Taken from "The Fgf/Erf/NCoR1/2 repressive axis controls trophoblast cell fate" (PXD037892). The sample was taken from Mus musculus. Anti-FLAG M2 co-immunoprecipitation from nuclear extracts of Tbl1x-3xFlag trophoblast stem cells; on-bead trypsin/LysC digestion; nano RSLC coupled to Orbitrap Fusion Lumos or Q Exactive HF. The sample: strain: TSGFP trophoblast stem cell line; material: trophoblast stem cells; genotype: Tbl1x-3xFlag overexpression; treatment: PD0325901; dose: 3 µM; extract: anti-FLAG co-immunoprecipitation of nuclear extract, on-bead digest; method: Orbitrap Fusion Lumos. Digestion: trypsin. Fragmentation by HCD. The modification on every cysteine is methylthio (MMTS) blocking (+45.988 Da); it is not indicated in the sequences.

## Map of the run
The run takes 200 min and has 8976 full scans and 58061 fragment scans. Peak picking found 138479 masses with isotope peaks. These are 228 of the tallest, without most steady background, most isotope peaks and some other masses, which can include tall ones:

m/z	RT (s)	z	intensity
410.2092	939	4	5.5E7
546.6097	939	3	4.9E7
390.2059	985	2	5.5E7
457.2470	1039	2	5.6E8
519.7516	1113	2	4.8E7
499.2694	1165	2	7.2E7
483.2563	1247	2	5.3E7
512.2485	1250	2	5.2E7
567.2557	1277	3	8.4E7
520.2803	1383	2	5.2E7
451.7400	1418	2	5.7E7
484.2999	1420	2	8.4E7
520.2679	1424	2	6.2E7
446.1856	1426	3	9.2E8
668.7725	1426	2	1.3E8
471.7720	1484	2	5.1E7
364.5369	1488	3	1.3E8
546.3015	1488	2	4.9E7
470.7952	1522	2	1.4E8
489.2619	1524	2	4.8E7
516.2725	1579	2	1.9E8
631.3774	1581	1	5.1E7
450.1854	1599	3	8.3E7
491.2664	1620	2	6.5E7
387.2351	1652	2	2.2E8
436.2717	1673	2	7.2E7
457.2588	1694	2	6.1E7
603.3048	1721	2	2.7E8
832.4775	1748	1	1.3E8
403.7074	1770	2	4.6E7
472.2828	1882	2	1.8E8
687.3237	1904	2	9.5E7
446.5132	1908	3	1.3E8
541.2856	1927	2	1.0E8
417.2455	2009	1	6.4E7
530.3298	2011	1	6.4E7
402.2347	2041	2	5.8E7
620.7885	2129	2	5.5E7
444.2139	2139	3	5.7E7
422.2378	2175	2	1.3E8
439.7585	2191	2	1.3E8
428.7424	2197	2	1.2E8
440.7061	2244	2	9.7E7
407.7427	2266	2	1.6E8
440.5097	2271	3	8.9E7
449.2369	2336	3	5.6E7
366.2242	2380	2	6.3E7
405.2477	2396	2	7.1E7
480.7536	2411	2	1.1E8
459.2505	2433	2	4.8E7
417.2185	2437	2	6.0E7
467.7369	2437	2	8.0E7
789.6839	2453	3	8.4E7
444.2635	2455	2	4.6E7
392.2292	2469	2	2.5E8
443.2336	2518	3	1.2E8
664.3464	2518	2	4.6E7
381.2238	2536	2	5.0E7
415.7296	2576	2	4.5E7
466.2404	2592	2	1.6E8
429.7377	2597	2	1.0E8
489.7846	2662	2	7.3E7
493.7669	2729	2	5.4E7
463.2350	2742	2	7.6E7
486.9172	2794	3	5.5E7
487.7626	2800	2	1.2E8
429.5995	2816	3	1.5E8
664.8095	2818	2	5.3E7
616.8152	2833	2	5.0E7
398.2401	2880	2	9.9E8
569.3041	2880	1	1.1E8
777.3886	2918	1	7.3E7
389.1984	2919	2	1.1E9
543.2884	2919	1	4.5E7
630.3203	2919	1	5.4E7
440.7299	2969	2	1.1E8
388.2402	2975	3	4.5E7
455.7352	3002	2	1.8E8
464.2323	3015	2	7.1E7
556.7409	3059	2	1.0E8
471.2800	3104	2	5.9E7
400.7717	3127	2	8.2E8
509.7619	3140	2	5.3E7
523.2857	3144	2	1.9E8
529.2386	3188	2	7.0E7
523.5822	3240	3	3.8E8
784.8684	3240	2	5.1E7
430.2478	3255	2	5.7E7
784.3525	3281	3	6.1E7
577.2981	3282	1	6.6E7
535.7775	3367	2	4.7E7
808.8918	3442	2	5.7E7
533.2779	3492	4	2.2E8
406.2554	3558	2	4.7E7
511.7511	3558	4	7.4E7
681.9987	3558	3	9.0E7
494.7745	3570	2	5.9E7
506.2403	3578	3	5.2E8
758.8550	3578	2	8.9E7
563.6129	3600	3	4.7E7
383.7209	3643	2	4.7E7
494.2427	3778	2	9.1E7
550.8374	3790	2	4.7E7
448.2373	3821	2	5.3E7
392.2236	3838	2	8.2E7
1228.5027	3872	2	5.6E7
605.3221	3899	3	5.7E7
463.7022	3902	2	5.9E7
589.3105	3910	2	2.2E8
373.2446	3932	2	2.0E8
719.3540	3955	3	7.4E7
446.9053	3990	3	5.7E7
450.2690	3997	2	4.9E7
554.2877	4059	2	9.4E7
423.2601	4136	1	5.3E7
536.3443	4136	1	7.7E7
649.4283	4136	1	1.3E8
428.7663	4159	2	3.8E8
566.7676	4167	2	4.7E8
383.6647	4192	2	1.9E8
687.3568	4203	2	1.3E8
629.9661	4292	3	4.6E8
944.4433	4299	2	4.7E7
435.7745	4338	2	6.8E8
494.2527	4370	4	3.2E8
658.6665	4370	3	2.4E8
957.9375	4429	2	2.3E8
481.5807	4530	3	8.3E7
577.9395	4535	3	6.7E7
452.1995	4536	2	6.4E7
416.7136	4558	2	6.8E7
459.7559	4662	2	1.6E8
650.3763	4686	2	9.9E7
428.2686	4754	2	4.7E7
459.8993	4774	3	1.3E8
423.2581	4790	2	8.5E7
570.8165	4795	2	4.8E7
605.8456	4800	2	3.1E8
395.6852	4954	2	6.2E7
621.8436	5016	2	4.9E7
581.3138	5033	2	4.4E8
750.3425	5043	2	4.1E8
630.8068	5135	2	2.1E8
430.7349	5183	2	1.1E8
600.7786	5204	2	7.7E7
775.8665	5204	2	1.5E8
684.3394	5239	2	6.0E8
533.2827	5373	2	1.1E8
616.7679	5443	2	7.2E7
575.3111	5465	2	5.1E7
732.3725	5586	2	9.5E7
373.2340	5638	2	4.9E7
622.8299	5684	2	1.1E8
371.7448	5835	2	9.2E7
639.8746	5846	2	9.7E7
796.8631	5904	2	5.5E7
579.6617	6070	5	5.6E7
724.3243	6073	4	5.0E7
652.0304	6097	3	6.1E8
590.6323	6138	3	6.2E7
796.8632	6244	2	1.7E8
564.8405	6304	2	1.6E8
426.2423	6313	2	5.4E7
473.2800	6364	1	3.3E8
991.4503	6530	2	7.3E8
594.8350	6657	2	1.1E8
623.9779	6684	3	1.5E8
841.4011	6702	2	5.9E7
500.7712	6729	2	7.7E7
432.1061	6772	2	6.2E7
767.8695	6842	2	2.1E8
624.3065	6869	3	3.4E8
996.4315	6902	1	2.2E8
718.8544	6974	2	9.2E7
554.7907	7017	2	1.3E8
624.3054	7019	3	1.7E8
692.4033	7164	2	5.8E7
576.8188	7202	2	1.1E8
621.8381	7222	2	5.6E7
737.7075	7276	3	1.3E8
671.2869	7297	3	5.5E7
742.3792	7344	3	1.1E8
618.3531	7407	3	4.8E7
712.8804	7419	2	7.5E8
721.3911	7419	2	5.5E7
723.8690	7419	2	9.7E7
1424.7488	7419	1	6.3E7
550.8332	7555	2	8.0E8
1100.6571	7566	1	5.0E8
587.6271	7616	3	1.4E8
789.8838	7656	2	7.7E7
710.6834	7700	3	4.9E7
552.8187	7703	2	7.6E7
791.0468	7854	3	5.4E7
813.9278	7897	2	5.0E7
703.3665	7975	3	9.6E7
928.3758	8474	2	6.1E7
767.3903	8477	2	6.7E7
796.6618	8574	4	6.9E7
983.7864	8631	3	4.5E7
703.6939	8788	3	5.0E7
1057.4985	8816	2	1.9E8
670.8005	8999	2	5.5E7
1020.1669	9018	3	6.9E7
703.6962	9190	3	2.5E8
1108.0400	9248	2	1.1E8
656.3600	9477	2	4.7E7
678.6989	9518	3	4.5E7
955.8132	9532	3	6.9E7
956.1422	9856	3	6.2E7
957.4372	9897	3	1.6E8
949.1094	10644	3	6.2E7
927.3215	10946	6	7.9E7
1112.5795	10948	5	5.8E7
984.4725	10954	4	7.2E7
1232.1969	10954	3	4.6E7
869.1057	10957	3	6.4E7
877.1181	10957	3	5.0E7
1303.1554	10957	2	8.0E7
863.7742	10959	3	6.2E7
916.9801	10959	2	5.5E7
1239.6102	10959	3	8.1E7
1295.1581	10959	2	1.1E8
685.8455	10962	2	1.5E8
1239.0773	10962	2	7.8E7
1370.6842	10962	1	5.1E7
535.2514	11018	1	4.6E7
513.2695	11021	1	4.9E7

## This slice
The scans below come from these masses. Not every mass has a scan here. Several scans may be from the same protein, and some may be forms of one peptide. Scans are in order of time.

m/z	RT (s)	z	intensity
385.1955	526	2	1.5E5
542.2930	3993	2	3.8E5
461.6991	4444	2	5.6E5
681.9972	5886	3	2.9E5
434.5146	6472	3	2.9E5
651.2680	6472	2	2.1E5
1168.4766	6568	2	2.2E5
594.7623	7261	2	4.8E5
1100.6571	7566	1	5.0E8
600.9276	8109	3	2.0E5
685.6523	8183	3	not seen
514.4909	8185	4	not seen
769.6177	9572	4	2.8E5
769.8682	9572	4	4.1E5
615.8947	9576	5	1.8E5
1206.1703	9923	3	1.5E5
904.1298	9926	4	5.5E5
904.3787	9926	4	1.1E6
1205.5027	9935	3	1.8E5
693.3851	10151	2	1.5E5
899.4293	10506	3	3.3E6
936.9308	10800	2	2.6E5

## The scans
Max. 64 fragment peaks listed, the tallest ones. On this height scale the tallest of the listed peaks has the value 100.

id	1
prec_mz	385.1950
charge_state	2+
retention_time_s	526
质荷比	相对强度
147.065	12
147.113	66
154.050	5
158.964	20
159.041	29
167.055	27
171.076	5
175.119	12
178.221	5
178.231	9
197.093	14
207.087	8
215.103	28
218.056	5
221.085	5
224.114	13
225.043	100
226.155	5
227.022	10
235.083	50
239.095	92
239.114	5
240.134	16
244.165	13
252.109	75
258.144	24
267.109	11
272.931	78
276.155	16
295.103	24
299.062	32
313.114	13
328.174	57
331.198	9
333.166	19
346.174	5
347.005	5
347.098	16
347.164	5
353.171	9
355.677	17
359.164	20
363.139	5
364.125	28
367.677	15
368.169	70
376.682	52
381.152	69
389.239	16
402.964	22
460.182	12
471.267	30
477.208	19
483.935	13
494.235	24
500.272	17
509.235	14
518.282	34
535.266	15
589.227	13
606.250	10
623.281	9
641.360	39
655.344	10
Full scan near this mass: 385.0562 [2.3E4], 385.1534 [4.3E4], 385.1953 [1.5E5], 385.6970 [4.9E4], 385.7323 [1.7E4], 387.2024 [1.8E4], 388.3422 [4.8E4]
Fragment assignments:
- y3 +SGL, 276.155
- y4 +L, 389.239
- y5 +E, 518.282
- y6 +H, 655.344
- y6++, 328.174
- b2 +NH, 252.109
- b3 +E, 381.152
- b4 +L, 494.235
- y3-H2O, 258.144
- y5-H2O, 500.272
- b2-NH3, 235.083
- b3-H2O, 363.139
- b3-NH3, 364.125
- b4-NH3, 477.208
- a2, 224.114
- precursor-NH3++, 376.682
Best candidate: NHELSGL (0.90)
Protein: Zinc finger CCCH-type antiviral protein 1 (Zc3hav1, Q3UPF5)

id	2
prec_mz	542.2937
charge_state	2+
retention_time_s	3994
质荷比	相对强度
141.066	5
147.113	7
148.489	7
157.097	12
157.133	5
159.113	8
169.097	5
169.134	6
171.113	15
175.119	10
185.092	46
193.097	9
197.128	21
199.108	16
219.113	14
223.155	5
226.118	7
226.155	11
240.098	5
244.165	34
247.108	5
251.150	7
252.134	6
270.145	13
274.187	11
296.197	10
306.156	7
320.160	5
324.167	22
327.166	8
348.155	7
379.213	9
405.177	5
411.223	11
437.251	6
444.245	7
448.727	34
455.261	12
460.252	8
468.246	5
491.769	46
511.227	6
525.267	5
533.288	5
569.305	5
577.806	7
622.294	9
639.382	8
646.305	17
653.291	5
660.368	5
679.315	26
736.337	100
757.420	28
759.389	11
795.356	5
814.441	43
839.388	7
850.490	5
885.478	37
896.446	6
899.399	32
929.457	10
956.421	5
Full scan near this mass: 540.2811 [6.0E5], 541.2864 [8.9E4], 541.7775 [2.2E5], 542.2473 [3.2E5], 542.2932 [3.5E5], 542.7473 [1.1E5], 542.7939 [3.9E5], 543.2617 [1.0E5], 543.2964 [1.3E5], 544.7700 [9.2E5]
Fragment assignments:
- y1 +R, 175.119
- y2 +V, 274.187
- y4 +GE, 460.252
- y6 +SL, 660.368
- y7 +P, 757.420
- y7++, 379.213
- y8 +G, 814.441
- y9 +A, 885.478
- y10++ +P, 491.769
- b2 +TP, 199.108
- b3 +A, 270.145
- b4 +G, 327.166
- b3-H2O, 252.134
- a2, 171.113
- precursor-H2O++, 533.288
- internal PAG, 226.118
Best candidate: TPAGPSLGEVR (0.99)
Protein: Programmed cell death protein 7 (Pdcd7, Q9WTY1)

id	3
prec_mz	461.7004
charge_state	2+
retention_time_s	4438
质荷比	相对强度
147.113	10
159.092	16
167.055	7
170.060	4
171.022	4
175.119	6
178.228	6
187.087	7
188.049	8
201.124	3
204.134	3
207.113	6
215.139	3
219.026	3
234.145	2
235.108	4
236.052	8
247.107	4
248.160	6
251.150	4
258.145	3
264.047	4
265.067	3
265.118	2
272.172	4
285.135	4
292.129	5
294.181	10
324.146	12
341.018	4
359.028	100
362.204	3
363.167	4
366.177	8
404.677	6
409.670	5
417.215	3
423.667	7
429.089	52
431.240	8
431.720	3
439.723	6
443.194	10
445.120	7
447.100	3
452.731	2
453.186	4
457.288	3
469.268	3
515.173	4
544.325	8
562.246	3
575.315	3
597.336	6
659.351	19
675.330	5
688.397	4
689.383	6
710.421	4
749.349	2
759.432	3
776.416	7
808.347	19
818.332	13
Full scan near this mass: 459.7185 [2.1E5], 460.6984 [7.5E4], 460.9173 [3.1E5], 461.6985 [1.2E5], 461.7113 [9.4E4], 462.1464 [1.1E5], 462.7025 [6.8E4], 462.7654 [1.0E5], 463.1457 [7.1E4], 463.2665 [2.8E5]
Fragment assignments:
- y1 +K, 147.113
- y2 +F, 294.181
- y3 +H, 431.240
- y4 +L, 544.325
- y5 +D, 659.351
- y6 +C, 808.347
- y6++, 404.677
- b2 +NC, 264.047
- a2, 236.052
- precursor-NH3++, 453.186
Best candidate: NCDLHFK (0.99)
Protein: Heterogeneous nuclear ribonucleoprotein U (Hnrnpu, Q8VEK3) (or a close relative)

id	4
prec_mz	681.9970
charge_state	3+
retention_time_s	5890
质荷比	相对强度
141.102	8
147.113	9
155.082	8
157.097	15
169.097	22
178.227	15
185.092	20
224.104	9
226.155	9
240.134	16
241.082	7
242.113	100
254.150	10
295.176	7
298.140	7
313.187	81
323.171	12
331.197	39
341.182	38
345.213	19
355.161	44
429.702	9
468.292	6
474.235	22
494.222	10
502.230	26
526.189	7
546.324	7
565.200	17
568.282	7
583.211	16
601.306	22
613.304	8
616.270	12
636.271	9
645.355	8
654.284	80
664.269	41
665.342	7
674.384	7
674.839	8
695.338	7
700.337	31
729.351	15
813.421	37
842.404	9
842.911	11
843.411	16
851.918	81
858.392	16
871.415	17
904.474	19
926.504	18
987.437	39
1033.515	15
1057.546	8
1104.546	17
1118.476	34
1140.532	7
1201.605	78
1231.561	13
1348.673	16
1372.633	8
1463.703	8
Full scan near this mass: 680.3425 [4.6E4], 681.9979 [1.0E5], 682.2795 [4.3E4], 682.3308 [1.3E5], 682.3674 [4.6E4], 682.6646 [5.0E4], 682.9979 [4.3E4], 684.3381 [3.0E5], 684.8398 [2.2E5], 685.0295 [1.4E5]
Fragment assignments:
- y1 +K, 147.113
- y5, 613.304
- y6 +S, 700.337
- y7 +L, 813.421
- y8 +I, 926.504
- y9 +M, 1057.546
- b6, 616.270
- b7 +L, 729.351
- b8 +E, 858.392
- b8++, 429.702
- b9 +E, 987.437
- b9++, 494.222
- b10 +M, 1118.476
- b11 +I, 1231.561
Best candidate: RATDN(deam)GLEEMILSSNHQK (0.90)
Protein: Zinc finger CCCH-type antiviral protein 1 (Zc3hav1, Q3UPF5)

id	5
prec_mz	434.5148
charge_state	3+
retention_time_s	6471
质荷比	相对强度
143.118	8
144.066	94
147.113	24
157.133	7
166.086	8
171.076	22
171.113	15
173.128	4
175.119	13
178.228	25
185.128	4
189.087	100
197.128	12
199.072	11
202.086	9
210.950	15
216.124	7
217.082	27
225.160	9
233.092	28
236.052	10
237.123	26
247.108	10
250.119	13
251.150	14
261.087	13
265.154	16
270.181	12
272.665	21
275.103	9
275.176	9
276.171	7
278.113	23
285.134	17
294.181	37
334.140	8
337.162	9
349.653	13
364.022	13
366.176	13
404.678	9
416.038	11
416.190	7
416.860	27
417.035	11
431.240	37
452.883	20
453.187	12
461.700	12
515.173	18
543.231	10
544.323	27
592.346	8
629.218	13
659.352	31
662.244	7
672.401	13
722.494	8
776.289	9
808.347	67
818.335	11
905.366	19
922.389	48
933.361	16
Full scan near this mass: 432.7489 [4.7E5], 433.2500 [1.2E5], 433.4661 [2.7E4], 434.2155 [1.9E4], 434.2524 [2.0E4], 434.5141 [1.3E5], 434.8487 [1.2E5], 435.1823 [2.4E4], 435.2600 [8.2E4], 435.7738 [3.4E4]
Relative to scan 3, the neutral mass is about 379.14 Da heavier. The peaks in common include that scan's y1, y2, y3, y4, y5, y6 and y6++.
Fragment assignments:
- y1 +K, 147.113
- y2 +F, 294.181
- y3 +H, 431.240
- y3++, 216.124
- y4 +L, 544.323
- y4++, 272.665
- y5 +D, 659.352
- y6 +C, 808.347
- y6++, 404.678
- y7 +N, 922.389
- y7++, 461.700
- y8++ +Y, 543.231
- b2 +DT, 217.082
- y2-H2O, 276.171
- y7-NH3, 905.366
- y7-NH3++, 453.187
- b2-H2O, 199.072
- a2, 189.087
- internal YN-CO, 250.119
- internal LH, 251.150
- internal YN, 278.113
- internal HF, 285.134
- internal DLH, 366.176
- internal CDLH, 515.173
Best candidate: DTYNCDLHFK (0.99)
Protein: Heterogeneous nuclear ribonucleoprotein U (Hnrnpu, Q8VEK3) (or a close relative)

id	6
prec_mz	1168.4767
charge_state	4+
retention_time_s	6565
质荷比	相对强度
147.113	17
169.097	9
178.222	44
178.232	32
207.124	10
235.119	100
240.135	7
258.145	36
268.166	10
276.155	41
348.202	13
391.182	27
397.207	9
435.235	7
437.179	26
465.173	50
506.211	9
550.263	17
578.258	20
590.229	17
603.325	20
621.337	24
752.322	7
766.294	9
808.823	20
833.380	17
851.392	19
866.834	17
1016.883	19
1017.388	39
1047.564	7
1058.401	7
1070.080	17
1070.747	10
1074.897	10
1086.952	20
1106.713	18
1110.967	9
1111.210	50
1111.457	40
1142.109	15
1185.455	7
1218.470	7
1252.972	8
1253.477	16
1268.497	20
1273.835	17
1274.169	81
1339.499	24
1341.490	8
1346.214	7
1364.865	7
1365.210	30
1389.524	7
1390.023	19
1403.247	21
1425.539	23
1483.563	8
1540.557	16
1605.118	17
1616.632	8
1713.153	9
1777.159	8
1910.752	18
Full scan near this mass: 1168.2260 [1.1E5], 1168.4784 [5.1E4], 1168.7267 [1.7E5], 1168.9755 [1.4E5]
Fragment assignments: none
Best candidate: unidentified

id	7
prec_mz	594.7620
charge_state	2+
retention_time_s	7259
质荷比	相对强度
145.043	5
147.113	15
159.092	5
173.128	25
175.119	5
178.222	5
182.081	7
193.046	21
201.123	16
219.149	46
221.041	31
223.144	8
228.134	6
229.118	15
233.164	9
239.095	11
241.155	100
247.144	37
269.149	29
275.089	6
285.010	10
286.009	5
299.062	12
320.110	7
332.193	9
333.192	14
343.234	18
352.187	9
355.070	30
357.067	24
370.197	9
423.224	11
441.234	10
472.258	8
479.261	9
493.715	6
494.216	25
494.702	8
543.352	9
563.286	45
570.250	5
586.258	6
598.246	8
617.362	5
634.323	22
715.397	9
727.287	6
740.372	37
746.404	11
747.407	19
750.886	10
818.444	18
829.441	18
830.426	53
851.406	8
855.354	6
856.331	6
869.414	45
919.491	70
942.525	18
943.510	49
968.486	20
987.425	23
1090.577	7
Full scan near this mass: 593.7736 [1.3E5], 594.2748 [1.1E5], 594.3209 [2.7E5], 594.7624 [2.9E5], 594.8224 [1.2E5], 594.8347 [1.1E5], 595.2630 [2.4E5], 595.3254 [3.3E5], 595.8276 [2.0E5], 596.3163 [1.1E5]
Fragment assignments:
- y1 +K, 147.113
- y3 +GQ, 332.193
- y4 +F, 479.261
- y6 +FN, 740.372
- y7 +E, 869.414
- y8 +V, 968.486
- b2 +CA, 221.041
- b3 +V, 320.110
- y7-H2O, 851.406
- a2, 193.046
Best candidate: CAVEFNFGQK (0.99)
Protein: Heterogeneous nuclear ribonucleoprotein U (Hnrnpu, Q8VEK3)

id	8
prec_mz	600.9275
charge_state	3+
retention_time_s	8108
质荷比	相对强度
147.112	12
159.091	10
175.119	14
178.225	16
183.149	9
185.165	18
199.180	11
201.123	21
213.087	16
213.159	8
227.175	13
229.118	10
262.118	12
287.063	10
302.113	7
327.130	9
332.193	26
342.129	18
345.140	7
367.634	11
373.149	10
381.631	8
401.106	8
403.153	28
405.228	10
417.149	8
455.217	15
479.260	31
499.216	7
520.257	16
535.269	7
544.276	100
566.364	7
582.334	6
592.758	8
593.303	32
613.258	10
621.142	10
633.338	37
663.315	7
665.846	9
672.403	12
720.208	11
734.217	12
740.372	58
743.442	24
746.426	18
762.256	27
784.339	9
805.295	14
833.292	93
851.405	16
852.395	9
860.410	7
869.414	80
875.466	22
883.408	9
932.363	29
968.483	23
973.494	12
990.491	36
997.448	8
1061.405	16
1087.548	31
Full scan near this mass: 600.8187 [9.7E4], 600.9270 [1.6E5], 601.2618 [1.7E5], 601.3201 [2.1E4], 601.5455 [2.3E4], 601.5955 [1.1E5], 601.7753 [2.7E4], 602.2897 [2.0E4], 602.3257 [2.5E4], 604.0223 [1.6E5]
Compared with scan 7, this peptide measures about 612.25 Da heavier. Shared peaks include scan 7's y1, y3, y4, y6, y7 and y8. Moved by the same mass: scan 7's b2 to 833.292 (b7 here), b3 to 932.363 (b8 here).
Fragment assignments:
- y1 +K, 147.112
- y3 +GQ, 332.193
- y4 +F, 479.260
- y5 +N, 593.303
- y6 +F, 740.372
- y7 +E, 869.414
- y8 +V, 968.483
- b2 +VL, 213.159
- b4 +CH, 499.216
- b5 +N, 613.258
- b6 +C, 762.256
- b6++, 381.631
- b7 +A, 833.292
- b7++, 417.149
- b8 +V, 932.363
- b9 +E, 1061.405
- y7-H2O, 851.405
- y7-NH3, 852.395
- a2, 185.165
- a7, 805.295
- internal VE-CO, 201.123
- internal VE, 229.118
- internal FN, 262.118
- internal CH, 287.063
- internal CHN, 401.106
Best candidate: VLCHNCAVEFNFGQK (0.99)
Protein: Heterogeneous nuclear ribonucleoprotein U (Hnrnpu, Q8VEK3)

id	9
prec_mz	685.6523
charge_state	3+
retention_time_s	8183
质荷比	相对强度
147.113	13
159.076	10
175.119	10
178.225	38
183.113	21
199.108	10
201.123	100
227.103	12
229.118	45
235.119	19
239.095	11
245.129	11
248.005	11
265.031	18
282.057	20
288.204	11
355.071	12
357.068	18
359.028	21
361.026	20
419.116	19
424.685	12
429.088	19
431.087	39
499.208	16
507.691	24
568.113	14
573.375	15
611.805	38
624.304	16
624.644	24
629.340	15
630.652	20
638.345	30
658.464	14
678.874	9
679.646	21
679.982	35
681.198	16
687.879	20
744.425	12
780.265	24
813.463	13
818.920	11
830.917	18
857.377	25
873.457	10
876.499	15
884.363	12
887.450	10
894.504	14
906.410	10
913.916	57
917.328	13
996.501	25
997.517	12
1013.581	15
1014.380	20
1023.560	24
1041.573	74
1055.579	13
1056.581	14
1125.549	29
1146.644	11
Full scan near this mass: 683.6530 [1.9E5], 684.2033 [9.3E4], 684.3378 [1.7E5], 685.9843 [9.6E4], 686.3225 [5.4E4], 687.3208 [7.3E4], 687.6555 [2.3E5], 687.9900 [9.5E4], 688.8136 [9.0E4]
Fragment assignments:
- y2 +NC, 282.057
- y3 +H, 419.116
- y4 +C, 568.113
- y5 +L, 681.198
- y6 +V, 780.265
- y7 +H, 917.328
- y8 +P, 1014.380
- y8++, 507.691
- y14++, 857.377
- y15++ +L, 913.916
- b2 +EV, 229.118
- b8, 894.504
- b9 +F, 1041.573
- b11++ +PH, 638.345
- b12++ +V, 687.879
- b13++ +L, 744.425
- b14++ +C, 818.920
- b15++ +H, 887.450
- y2-NH3, 265.031
- b8-H2O, 876.499
- b9-H2O, 1023.560
- b11-H2O++, 629.340
- b12-H2O++, 678.874
- a2, 201.123
- a9, 1013.581
- precursor-H2O+++, 679.646
- precursor-NH3+++, 679.982
- internal PH, 235.119
- internal FP, 245.129
Best candidate: EVLADRPLFPHVLCHNC (0.99)
Protein: Heterogeneous nuclear ribonucleoprotein U (Hnrnpu, Q8VEK3)

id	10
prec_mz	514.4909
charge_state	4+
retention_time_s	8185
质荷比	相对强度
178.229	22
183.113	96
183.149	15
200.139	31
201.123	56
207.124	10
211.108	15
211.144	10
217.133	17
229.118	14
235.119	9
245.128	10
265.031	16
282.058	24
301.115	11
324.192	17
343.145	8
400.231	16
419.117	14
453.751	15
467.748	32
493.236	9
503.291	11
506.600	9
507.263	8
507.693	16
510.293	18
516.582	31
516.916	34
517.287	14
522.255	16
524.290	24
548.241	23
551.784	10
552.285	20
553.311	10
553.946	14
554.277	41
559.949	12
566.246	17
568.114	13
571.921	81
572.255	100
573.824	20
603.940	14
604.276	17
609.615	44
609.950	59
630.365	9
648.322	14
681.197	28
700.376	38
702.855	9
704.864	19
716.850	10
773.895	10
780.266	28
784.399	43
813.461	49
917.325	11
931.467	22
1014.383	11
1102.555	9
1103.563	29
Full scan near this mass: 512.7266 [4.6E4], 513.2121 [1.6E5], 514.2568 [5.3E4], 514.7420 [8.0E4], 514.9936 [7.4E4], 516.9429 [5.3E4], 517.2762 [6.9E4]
The same neutral mass as scan 9, in a different charge state and at about the same time. The peaks in common include that scan's y2, y3, y4, y5, y6, y7, y8 and y8++.
Fragment assignments:
- y2 +NC, 282.058
- y3 +H, 419.117
- y4 +C, 568.114
- y5 +L, 681.197
- y6 +V, 780.266
- y7 +H, 917.325
- y8 +P, 1014.383
- y8++, 507.693
- y13+++, 548.241
- y14+++ +A, 571.921
- y15+++ +L, 609.615
- b2 +EV, 229.118
- y2-NH3, 265.031
- b2-H2O, 211.108
- b3-H2O, 324.192
- a2, 201.123
- y14+++ iso1, 572.255
- y15+++ iso1, 609.950
Best candidate: EVLADRPLFPHVLCHNC (0.99)
Protein: Heterogeneous nuclear ribonucleoprotein U (Hnrnpu, Q8VEK3)

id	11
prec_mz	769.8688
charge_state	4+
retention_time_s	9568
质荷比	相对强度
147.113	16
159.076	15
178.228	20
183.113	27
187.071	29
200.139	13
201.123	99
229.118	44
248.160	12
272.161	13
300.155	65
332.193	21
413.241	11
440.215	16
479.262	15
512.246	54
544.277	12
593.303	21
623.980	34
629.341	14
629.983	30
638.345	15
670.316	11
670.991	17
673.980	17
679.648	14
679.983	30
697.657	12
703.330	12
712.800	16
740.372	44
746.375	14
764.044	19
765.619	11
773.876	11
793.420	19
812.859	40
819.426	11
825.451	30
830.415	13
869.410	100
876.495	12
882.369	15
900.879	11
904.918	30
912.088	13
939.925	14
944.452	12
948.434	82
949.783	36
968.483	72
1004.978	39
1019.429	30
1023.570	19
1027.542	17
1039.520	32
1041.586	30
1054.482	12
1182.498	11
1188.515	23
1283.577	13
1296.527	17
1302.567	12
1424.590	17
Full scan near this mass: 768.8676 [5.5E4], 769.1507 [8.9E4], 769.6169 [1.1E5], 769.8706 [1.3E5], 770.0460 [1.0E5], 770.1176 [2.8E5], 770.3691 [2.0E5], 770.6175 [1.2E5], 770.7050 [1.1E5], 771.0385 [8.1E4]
Fragment assignments:
- y1 +K, 147.113
- y3 +GQ, 332.193
- y4 +F, 479.262
- y5 +N, 593.303
- y6 +F, 740.372
- y7 +E, 869.410
- y8 +V, 968.483
- y9 +A, 1039.520
- y10 +C, 1188.515
- y11 +N, 1302.567
- y15++, 900.879
- y23+++, 912.088
- y24+++ +L, 949.783
- b2 +EV, 229.118
- b4 +LA, 413.241
- b11++, 638.345
- b16+++, 629.983
- b17+++ +C, 679.648
- b18++ +A, 1054.482
- b18+++, 703.330
- b8-H2O, 876.495
- b9-H2O, 1023.570
- b11-H2O++, 629.341
- a2, 201.123
- internal AD-CO, 159.076
- internal AD, 187.071
- internal LAD, 300.155
- b17+++ iso1, 679.983
Best candidate: EVLADRPLFPHVLCHNCAVEFNFGQK as its M+1 isotope (0.99)
Protein: Heterogeneous nuclear ribonucleoprotein U (Hnrnpu, Q8VEK3)

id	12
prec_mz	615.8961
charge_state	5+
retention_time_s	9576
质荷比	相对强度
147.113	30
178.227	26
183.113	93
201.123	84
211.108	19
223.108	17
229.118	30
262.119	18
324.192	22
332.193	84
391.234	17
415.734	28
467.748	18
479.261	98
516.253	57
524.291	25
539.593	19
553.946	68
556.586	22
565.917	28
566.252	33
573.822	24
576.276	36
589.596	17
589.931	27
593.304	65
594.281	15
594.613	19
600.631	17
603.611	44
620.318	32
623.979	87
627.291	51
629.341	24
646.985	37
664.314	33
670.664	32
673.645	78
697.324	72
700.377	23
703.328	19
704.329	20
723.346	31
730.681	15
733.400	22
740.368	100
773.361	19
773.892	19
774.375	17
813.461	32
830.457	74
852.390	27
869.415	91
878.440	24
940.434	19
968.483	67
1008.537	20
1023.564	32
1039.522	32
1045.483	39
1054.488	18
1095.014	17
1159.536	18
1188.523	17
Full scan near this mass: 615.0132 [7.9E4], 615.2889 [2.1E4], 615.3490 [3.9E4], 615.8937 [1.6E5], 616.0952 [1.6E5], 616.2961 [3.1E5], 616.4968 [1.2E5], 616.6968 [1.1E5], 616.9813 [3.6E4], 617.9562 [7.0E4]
Relative to scan 8, this peptide measures about 1274.68 Da heavier. Shared peaks include scan 8's y1, y3, y4, y5, y6, y7 and y8. Shifted by that mass, divided by the ion's charge: scan 8's b7++ to 1054.488 (b18++ here).
Fragment assignments:
- y1 +K, 147.113
- y3 +GQ, 332.193
- y4 +F, 479.261
- y5 +N, 593.304
- y6 +F, 740.368
- y7 +E, 869.415
- y8 +V, 968.483
- y9 +A, 1039.522
- y10 +C, 1188.523
- b2 +EV, 229.118
- b18++, 1054.488
- b18+++, 703.328
- y5-NH3, 576.276
- y6-NH3, 723.346
- y7-NH3, 852.390
- b2-H2O, 211.108
- b3-H2O, 324.192
- b9-H2O, 1023.564
- b11-H2O++, 629.341
- b15-H2O++, 878.440
- b18-H2O++, 1045.483
- b19-H2O++, 1095.014
- b20-H2O++, 1159.536
- a2, 201.123
- internal FN, 262.119
Best candidate: EVLADRPLFPHVLCHNCAVEFNFGQK (0.90)
Protein: Heterogeneous nuclear ribonucleoprotein U (Hnrnpu, Q8VEK3)

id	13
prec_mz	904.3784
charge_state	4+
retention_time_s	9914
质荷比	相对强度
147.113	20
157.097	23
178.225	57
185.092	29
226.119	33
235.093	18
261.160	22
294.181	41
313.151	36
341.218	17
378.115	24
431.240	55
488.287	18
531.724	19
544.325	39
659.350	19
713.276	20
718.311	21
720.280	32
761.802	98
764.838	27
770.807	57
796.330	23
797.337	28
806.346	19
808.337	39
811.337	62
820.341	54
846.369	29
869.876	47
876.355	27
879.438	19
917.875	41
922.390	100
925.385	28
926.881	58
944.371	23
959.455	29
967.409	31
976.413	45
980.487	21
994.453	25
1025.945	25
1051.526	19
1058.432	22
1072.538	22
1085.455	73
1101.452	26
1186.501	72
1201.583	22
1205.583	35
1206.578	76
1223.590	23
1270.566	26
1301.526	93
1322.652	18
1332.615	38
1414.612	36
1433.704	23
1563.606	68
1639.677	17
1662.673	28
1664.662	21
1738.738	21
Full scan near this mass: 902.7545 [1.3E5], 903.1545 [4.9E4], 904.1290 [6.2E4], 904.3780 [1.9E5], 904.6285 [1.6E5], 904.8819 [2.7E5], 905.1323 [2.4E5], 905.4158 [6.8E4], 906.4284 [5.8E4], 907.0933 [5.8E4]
Fragment assignments:
- y1 +K, 147.113
- y2 +F, 294.181
- y3 +H, 431.240
- y4 +L, 544.325
- y5 +D, 659.350
- y7 +NC, 922.390
- y8 +Y, 1085.455
- y9 +T, 1186.501
- y10 +D, 1301.526
- y11 +L, 1414.612
- y12 +C, 1563.606
- y13 +V, 1662.673
- b2 +SP, 185.092
- b3 +Q, 313.151
- b15++, 876.355
- b16++ +T, 926.881
- b17++ +V, 976.413
- b18++ +V, 1025.945
- b16-H2O++, 917.875
- b17-H2O++, 967.409
- a2, 157.097
- internal PQ, 226.119
- internal CLD, 378.115
Best candidate: SPQPPVEEEDEHFDDTVVCLDTYNCDLHFK as its M+1 isotope (0.99)
Protein: Heterogeneous nuclear ribonucleoprotein U (Hnrnpu, Q8VEK3)

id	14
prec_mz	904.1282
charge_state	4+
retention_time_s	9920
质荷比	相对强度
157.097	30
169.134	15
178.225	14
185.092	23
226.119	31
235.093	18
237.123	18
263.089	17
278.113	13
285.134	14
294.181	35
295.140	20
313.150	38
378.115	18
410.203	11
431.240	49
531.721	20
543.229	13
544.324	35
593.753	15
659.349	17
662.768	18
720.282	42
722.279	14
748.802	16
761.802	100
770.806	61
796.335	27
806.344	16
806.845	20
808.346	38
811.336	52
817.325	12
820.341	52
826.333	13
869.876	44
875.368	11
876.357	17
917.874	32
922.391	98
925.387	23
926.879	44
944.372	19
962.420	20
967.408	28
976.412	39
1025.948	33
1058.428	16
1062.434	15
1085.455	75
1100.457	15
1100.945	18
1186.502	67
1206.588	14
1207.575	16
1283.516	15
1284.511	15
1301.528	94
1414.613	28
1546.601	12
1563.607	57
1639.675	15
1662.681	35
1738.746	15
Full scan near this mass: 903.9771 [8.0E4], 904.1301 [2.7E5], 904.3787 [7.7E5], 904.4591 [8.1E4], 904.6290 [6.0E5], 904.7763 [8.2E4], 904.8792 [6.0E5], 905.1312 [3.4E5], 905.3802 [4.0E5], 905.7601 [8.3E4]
Relative to scan 5, the neutral mass is about 2311.96 Da heavier. Shared peaks include that scan's y2, y3, y4, y5, y6, y7 and y8++.
Fragment assignments:
- y2 +FK, 294.181
- y3 +H, 431.240
- y4 +L, 544.324
- y5 +D, 659.349
- y6 +C, 808.346
- y7 +N, 922.391
- y8 +Y, 1085.455
- y8++, 543.229
- y9 +T, 1186.502
- y9++, 593.753
- y10 +D, 1301.528
- y11 +L, 1414.613
- y12 +C, 1563.607
- y13 +V, 1662.681
- b2 +SP, 185.092
- b3 +Q, 313.150
- b4 +P, 410.203
- b15++, 876.357
- b16++ +T, 926.879
- b17++ +V, 976.412
- b18++ +V, 1025.948
- y10-H2O, 1283.516
- y10-NH3, 1284.511
- b3-H2O, 295.140
- b16-H2O++, 917.874
- b17-H2O++, 967.408
- a2, 157.097
- internal PQ, 226.119
- internal CL-CO, 235.093
- internal CL, 263.089
- internal YN, 278.113
- internal HF, 285.134
- internal CLD, 378.115
Best candidate: SPQPPVEEEDEHFDDTVVCLDTYNCDLHFK (0.99)
Protein: Heterogeneous nuclear ribonucleoprotein U (Hnrnpu, Q8VEK3)

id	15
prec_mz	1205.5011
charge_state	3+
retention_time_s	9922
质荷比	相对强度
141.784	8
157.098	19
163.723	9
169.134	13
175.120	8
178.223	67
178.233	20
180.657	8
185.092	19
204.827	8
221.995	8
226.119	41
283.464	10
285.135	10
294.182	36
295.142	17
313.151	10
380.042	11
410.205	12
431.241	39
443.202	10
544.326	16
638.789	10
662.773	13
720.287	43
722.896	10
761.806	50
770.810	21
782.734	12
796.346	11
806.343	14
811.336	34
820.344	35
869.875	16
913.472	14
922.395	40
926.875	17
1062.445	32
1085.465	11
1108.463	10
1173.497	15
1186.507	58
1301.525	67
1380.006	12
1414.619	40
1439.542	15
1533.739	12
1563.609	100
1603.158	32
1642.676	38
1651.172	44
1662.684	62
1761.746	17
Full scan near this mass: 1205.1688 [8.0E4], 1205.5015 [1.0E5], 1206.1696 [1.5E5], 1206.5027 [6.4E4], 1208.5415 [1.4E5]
Fragment assignments:
- y2 +FK, 294.182
- y3 +H, 431.241
- y4 +L, 544.326
- y7 +NCD, 922.395
- y8 +Y, 1085.465
- y9 +T, 1186.507
- y10 +D, 1301.525
- y11 +L, 1414.619
- y12 +C, 1563.609
- y13 +V, 1662.684
- y14 +V, 1761.746
- y27++, 1651.172
- b2 +SP, 185.092
- b3 +Q, 313.151
- b4 +P, 410.205
- b16++, 926.875
- y27-NH3++, 1642.676
- b3-H2O, 295.142
- a2, 157.098
- internal PQ, 226.119
- internal HF, 285.135
Best candidate: SPQPPVEEEDEHFDDTVVCLDTYNCDLHFK as its M+1 isotope (0.99)
Protein: Heterogeneous nuclear ribonucleoprotein U (Hnrnpu, Q8VEK3)

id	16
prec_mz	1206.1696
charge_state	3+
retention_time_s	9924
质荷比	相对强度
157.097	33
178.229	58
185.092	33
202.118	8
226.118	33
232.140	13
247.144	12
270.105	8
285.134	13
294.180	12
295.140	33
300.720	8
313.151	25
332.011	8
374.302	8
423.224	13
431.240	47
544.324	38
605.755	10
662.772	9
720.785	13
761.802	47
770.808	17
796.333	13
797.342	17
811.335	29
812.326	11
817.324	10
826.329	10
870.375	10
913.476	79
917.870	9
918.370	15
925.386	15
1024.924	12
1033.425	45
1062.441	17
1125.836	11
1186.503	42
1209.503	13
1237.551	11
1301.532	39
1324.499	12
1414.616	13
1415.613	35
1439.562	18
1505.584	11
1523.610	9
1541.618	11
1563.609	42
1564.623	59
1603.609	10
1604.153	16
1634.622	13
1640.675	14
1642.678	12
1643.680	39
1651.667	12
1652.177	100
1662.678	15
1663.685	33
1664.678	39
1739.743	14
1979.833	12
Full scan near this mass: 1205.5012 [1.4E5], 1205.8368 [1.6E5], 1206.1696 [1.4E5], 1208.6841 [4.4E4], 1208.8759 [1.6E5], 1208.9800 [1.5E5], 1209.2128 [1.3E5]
Fragment assignments:
- y2 +FK, 294.180
- y3 +H, 431.240
- y4 +L, 544.324
- y9, 1186.503
- y10 +D, 1301.532
- y11 +L, 1414.616
- y12 +C, 1563.609
- y13 +V, 1662.678
- b2 +SP, 185.092
- b3 +Q, 313.151
- b3-H2O, 295.140
- b16-H2O++, 917.870
- b16-NH3++, 918.370
- b28-H2O++, 1651.667
- a2, 157.097
- internal PPVE, 423.224
- y11 iso1, 1415.613
- y12 iso1, 1564.623
- b28-H2O++ iso1, 1652.177
- y13 iso1, 1663.685
- y13 iso2, 1664.678
Best candidate: SPQPPVEEEDEHFDDTVVCLDTYNCDLHFK as its M+3 isotope (0.90)
Protein: Heterogeneous nuclear ribonucleoprotein U (Hnrnpu, Q8VEK3)

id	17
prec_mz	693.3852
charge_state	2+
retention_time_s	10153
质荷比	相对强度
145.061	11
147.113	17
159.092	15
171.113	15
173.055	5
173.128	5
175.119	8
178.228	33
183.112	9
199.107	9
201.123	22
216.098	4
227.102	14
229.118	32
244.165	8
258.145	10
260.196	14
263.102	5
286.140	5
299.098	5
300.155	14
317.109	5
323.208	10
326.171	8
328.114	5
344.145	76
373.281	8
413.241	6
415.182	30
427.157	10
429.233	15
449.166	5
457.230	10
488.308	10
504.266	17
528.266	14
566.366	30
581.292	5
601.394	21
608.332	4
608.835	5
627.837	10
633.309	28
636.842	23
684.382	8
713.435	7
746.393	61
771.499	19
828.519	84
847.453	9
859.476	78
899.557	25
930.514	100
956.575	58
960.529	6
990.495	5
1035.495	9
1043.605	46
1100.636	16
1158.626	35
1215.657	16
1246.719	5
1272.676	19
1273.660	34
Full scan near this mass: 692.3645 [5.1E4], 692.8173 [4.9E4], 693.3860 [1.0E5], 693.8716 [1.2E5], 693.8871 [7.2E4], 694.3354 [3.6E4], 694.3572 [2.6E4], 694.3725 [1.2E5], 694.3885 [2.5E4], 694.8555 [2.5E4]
Fragment assignments:
- y1 +K, 147.113
- y4 +VLE, 488.308
- y9, 1100.636
- y11 +DG, 1272.676
- y11++, 636.842
- b2 +LD, 229.118
- b3 +G, 286.140
- b4 +E, 415.182
- y11-H2O++, 627.837
- a2, 201.123
- a3, 258.145
- precursor-H2O++, 684.382
Best candidate: LDGEDLRVVLEK (0.40)
Protein: Fas apoptotic inhibitory molecule 1 (Faim, Q9WUD8), if the peptide is right
Apparently also in the isolation window: LDDLALLEDLEK, 2+, precursor 693.87. Ions: b3 344.145, b4 457.230, y4 504.266, b5 528.266, y5 633.309, y6 746.393, y7 859.476, y8 930.514, y9 1043.605, y10 1158.626, y11 1273.660

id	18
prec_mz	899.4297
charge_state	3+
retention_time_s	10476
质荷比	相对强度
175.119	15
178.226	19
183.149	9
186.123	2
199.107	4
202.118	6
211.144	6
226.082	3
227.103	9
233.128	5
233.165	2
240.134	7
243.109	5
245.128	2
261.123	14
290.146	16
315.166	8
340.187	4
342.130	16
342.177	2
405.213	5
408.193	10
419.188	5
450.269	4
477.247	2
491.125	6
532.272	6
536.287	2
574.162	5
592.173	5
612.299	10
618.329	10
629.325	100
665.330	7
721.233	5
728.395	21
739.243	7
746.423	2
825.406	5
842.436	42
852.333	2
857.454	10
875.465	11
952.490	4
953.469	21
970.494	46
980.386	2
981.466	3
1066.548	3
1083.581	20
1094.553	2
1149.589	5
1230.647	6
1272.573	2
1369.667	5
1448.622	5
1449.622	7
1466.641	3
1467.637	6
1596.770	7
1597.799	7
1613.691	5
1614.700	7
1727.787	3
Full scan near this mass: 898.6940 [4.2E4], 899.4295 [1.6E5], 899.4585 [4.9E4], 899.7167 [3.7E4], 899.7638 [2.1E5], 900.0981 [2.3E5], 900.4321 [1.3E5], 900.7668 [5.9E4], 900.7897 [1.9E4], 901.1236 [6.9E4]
Fragment assignments:
- y1 +R, 175.119
- y2 +D, 290.146
- y3 +E, 419.188
- y4 +L, 532.272
- y5 +P, 629.325
- y5++, 315.166
- y6 +V, 728.395
- y7 +N, 842.436
- y8 +Q, 970.494
- y9 +I, 1083.581
- y10 +F, 1230.647
- b5, 665.330
- b7 +PI, 875.465
- b12, 1466.641
- b13 +F, 1613.691
- y5-NH3, 612.299
- y7-NH3, 825.406
- y8-H2O, 952.490
- y8-NH3, 953.469
- y9-NH3, 1066.548
- b2-H2O, 240.134
- b7-H2O, 857.454
- b12-H2O, 1448.622
- internal PI-CO, 183.149
- internal PE-CO, 199.107
- internal PI, 211.144
- internal PE, 227.103
- internal PY-CO, 233.128
- internal QN, 243.109
- internal FP, 245.128
- internal PY, 261.123
- internal IPE, 340.187
- internal PED, 342.130
- internal QNV, 342.177
- internal PYF, 408.193
- internal PEDC, 491.125
- internal KPYF, 536.287
- internal PEDCT, 592.173
- internal PYFPI, 618.329
- internal PEDCTF, 739.243
- b12-H2O iso1, 1449.622
- b13 iso1, 1614.700
Best candidate: EKPYFPIPEDCTFIQNVPLEDR (0.99)
Protein: Heterogeneous nuclear ribonucleoprotein U (Hnrnpu, Q8VEK3)

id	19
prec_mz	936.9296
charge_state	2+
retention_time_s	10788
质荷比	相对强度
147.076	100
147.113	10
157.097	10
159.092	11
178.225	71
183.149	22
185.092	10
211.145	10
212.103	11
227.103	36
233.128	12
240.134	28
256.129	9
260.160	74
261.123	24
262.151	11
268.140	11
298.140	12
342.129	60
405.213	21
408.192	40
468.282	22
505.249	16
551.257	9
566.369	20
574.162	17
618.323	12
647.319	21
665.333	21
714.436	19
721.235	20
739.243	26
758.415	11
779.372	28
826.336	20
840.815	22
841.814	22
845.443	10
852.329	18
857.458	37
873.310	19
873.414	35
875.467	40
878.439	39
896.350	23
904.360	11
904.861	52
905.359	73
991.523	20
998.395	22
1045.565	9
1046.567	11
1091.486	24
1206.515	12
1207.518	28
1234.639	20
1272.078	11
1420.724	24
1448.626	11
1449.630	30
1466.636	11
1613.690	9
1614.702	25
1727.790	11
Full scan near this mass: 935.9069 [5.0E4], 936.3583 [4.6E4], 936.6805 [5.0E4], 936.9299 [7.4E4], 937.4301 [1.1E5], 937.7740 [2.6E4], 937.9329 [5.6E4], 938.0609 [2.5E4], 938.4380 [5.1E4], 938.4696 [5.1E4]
Compared with scan 18, this peptide measures about 823.42 Da lighter. The peaks in common include scan 18's b5, b7, b12 and b13. Shifted by that mass: that scan's y8 to 147.076 (y1 here), y9 to 260.160 (y2 here).
Fragment assignments:
- y1 +Q, 147.076
- y2 +I, 260.160
- y8, 998.395
- b5, 665.333
- b7 +PI, 875.467
- b12, 1466.636
- b13 +F, 1613.690
- b2-H2O, 240.134
- b5-H2O, 647.319
- b7-H2O, 857.458
- b12-H2O, 1448.626
- internal PED, 342.129
- internal PYF, 408.192
- internal PEDCTF, 739.243
Best candidate: EKPYFPIPEDCTFIQ (0.90)
Protein: Heterogeneous nuclear ribonucleoprotein U (Hnrnpu, Q8VEK3)

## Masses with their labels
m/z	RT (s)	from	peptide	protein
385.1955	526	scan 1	NHELSGL	Zc3hav1
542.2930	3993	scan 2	TPAGPSLGEVR	Pdcd7
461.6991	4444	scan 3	NCDLHFK	Hnrnpu (or a close relative)
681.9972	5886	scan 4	RATDN(deam)GLEEMILSSNHQK	Zc3hav1
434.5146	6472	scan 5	DTYNCDLHFK	Hnrnpu (or a close relative)
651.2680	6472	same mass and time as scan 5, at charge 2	DTYNCDLHFK	Hnrnpu (or a close relative)
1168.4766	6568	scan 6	unlabelled	-
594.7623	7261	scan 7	CAVEFNFGQK	Hnrnpu
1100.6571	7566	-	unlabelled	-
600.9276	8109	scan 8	VLCHNCAVEFNFGQK	Hnrnpu
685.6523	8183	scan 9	EVLADRPLFPHVLCHNC	Hnrnpu
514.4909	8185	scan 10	EVLADRPLFPHVLCHNC	Hnrnpu
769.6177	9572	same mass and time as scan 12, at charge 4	EVLADRPLFPHVLCHNCAVEFNFGQK	Hnrnpu
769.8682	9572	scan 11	EVLADRPLFPHVLCHNCAVEFNFGQK as its M+1 isotope	Hnrnpu
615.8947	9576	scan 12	EVLADRPLFPHVLCHNCAVEFNFGQK	Hnrnpu
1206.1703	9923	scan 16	SPQPPVEEEDEHFDDTVVCLDTYNCDLHFK as its M+3 isotope	Hnrnpu
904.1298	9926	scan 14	SPQPPVEEEDEHFDDTVVCLDTYNCDLHFK	Hnrnpu
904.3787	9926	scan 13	SPQPPVEEEDEHFDDTVVCLDTYNCDLHFK as its M+1 isotope	Hnrnpu
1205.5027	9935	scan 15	SPQPPVEEEDEHFDDTVVCLDTYNCDLHFK as its M+1 isotope	Hnrnpu
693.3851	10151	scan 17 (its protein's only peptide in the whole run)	LDGEDLRVVLEK (only a guess)	Faim, if the peptide is right (rests on one peptide)
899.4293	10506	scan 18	EKPYFPIPEDCTFIQNVPLEDR	Hnrnpu
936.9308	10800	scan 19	EKPYFPIPEDCTFIQ	Hnrnpu

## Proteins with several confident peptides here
- Scans 1 and 4: 2 peptides of Zinc finger CCCH-type antiviral protein 1 (Zc3hav1, Q3UPF5). These scans cover residues 123-129 and 413-430 of its 946 residues.
- Scans 3, 5, 7, 8, 9, 10, 11, 12, 13, 14, 15, 16, 18 and 19: 9 peptides of Heterogeneous nuclear ribonucleoprotein U (Hnrnpu, Q8VEK3). These scans cover residues 247-276 and 413-460 of its 800 residues. 2 of the peptides could also come from a close relative.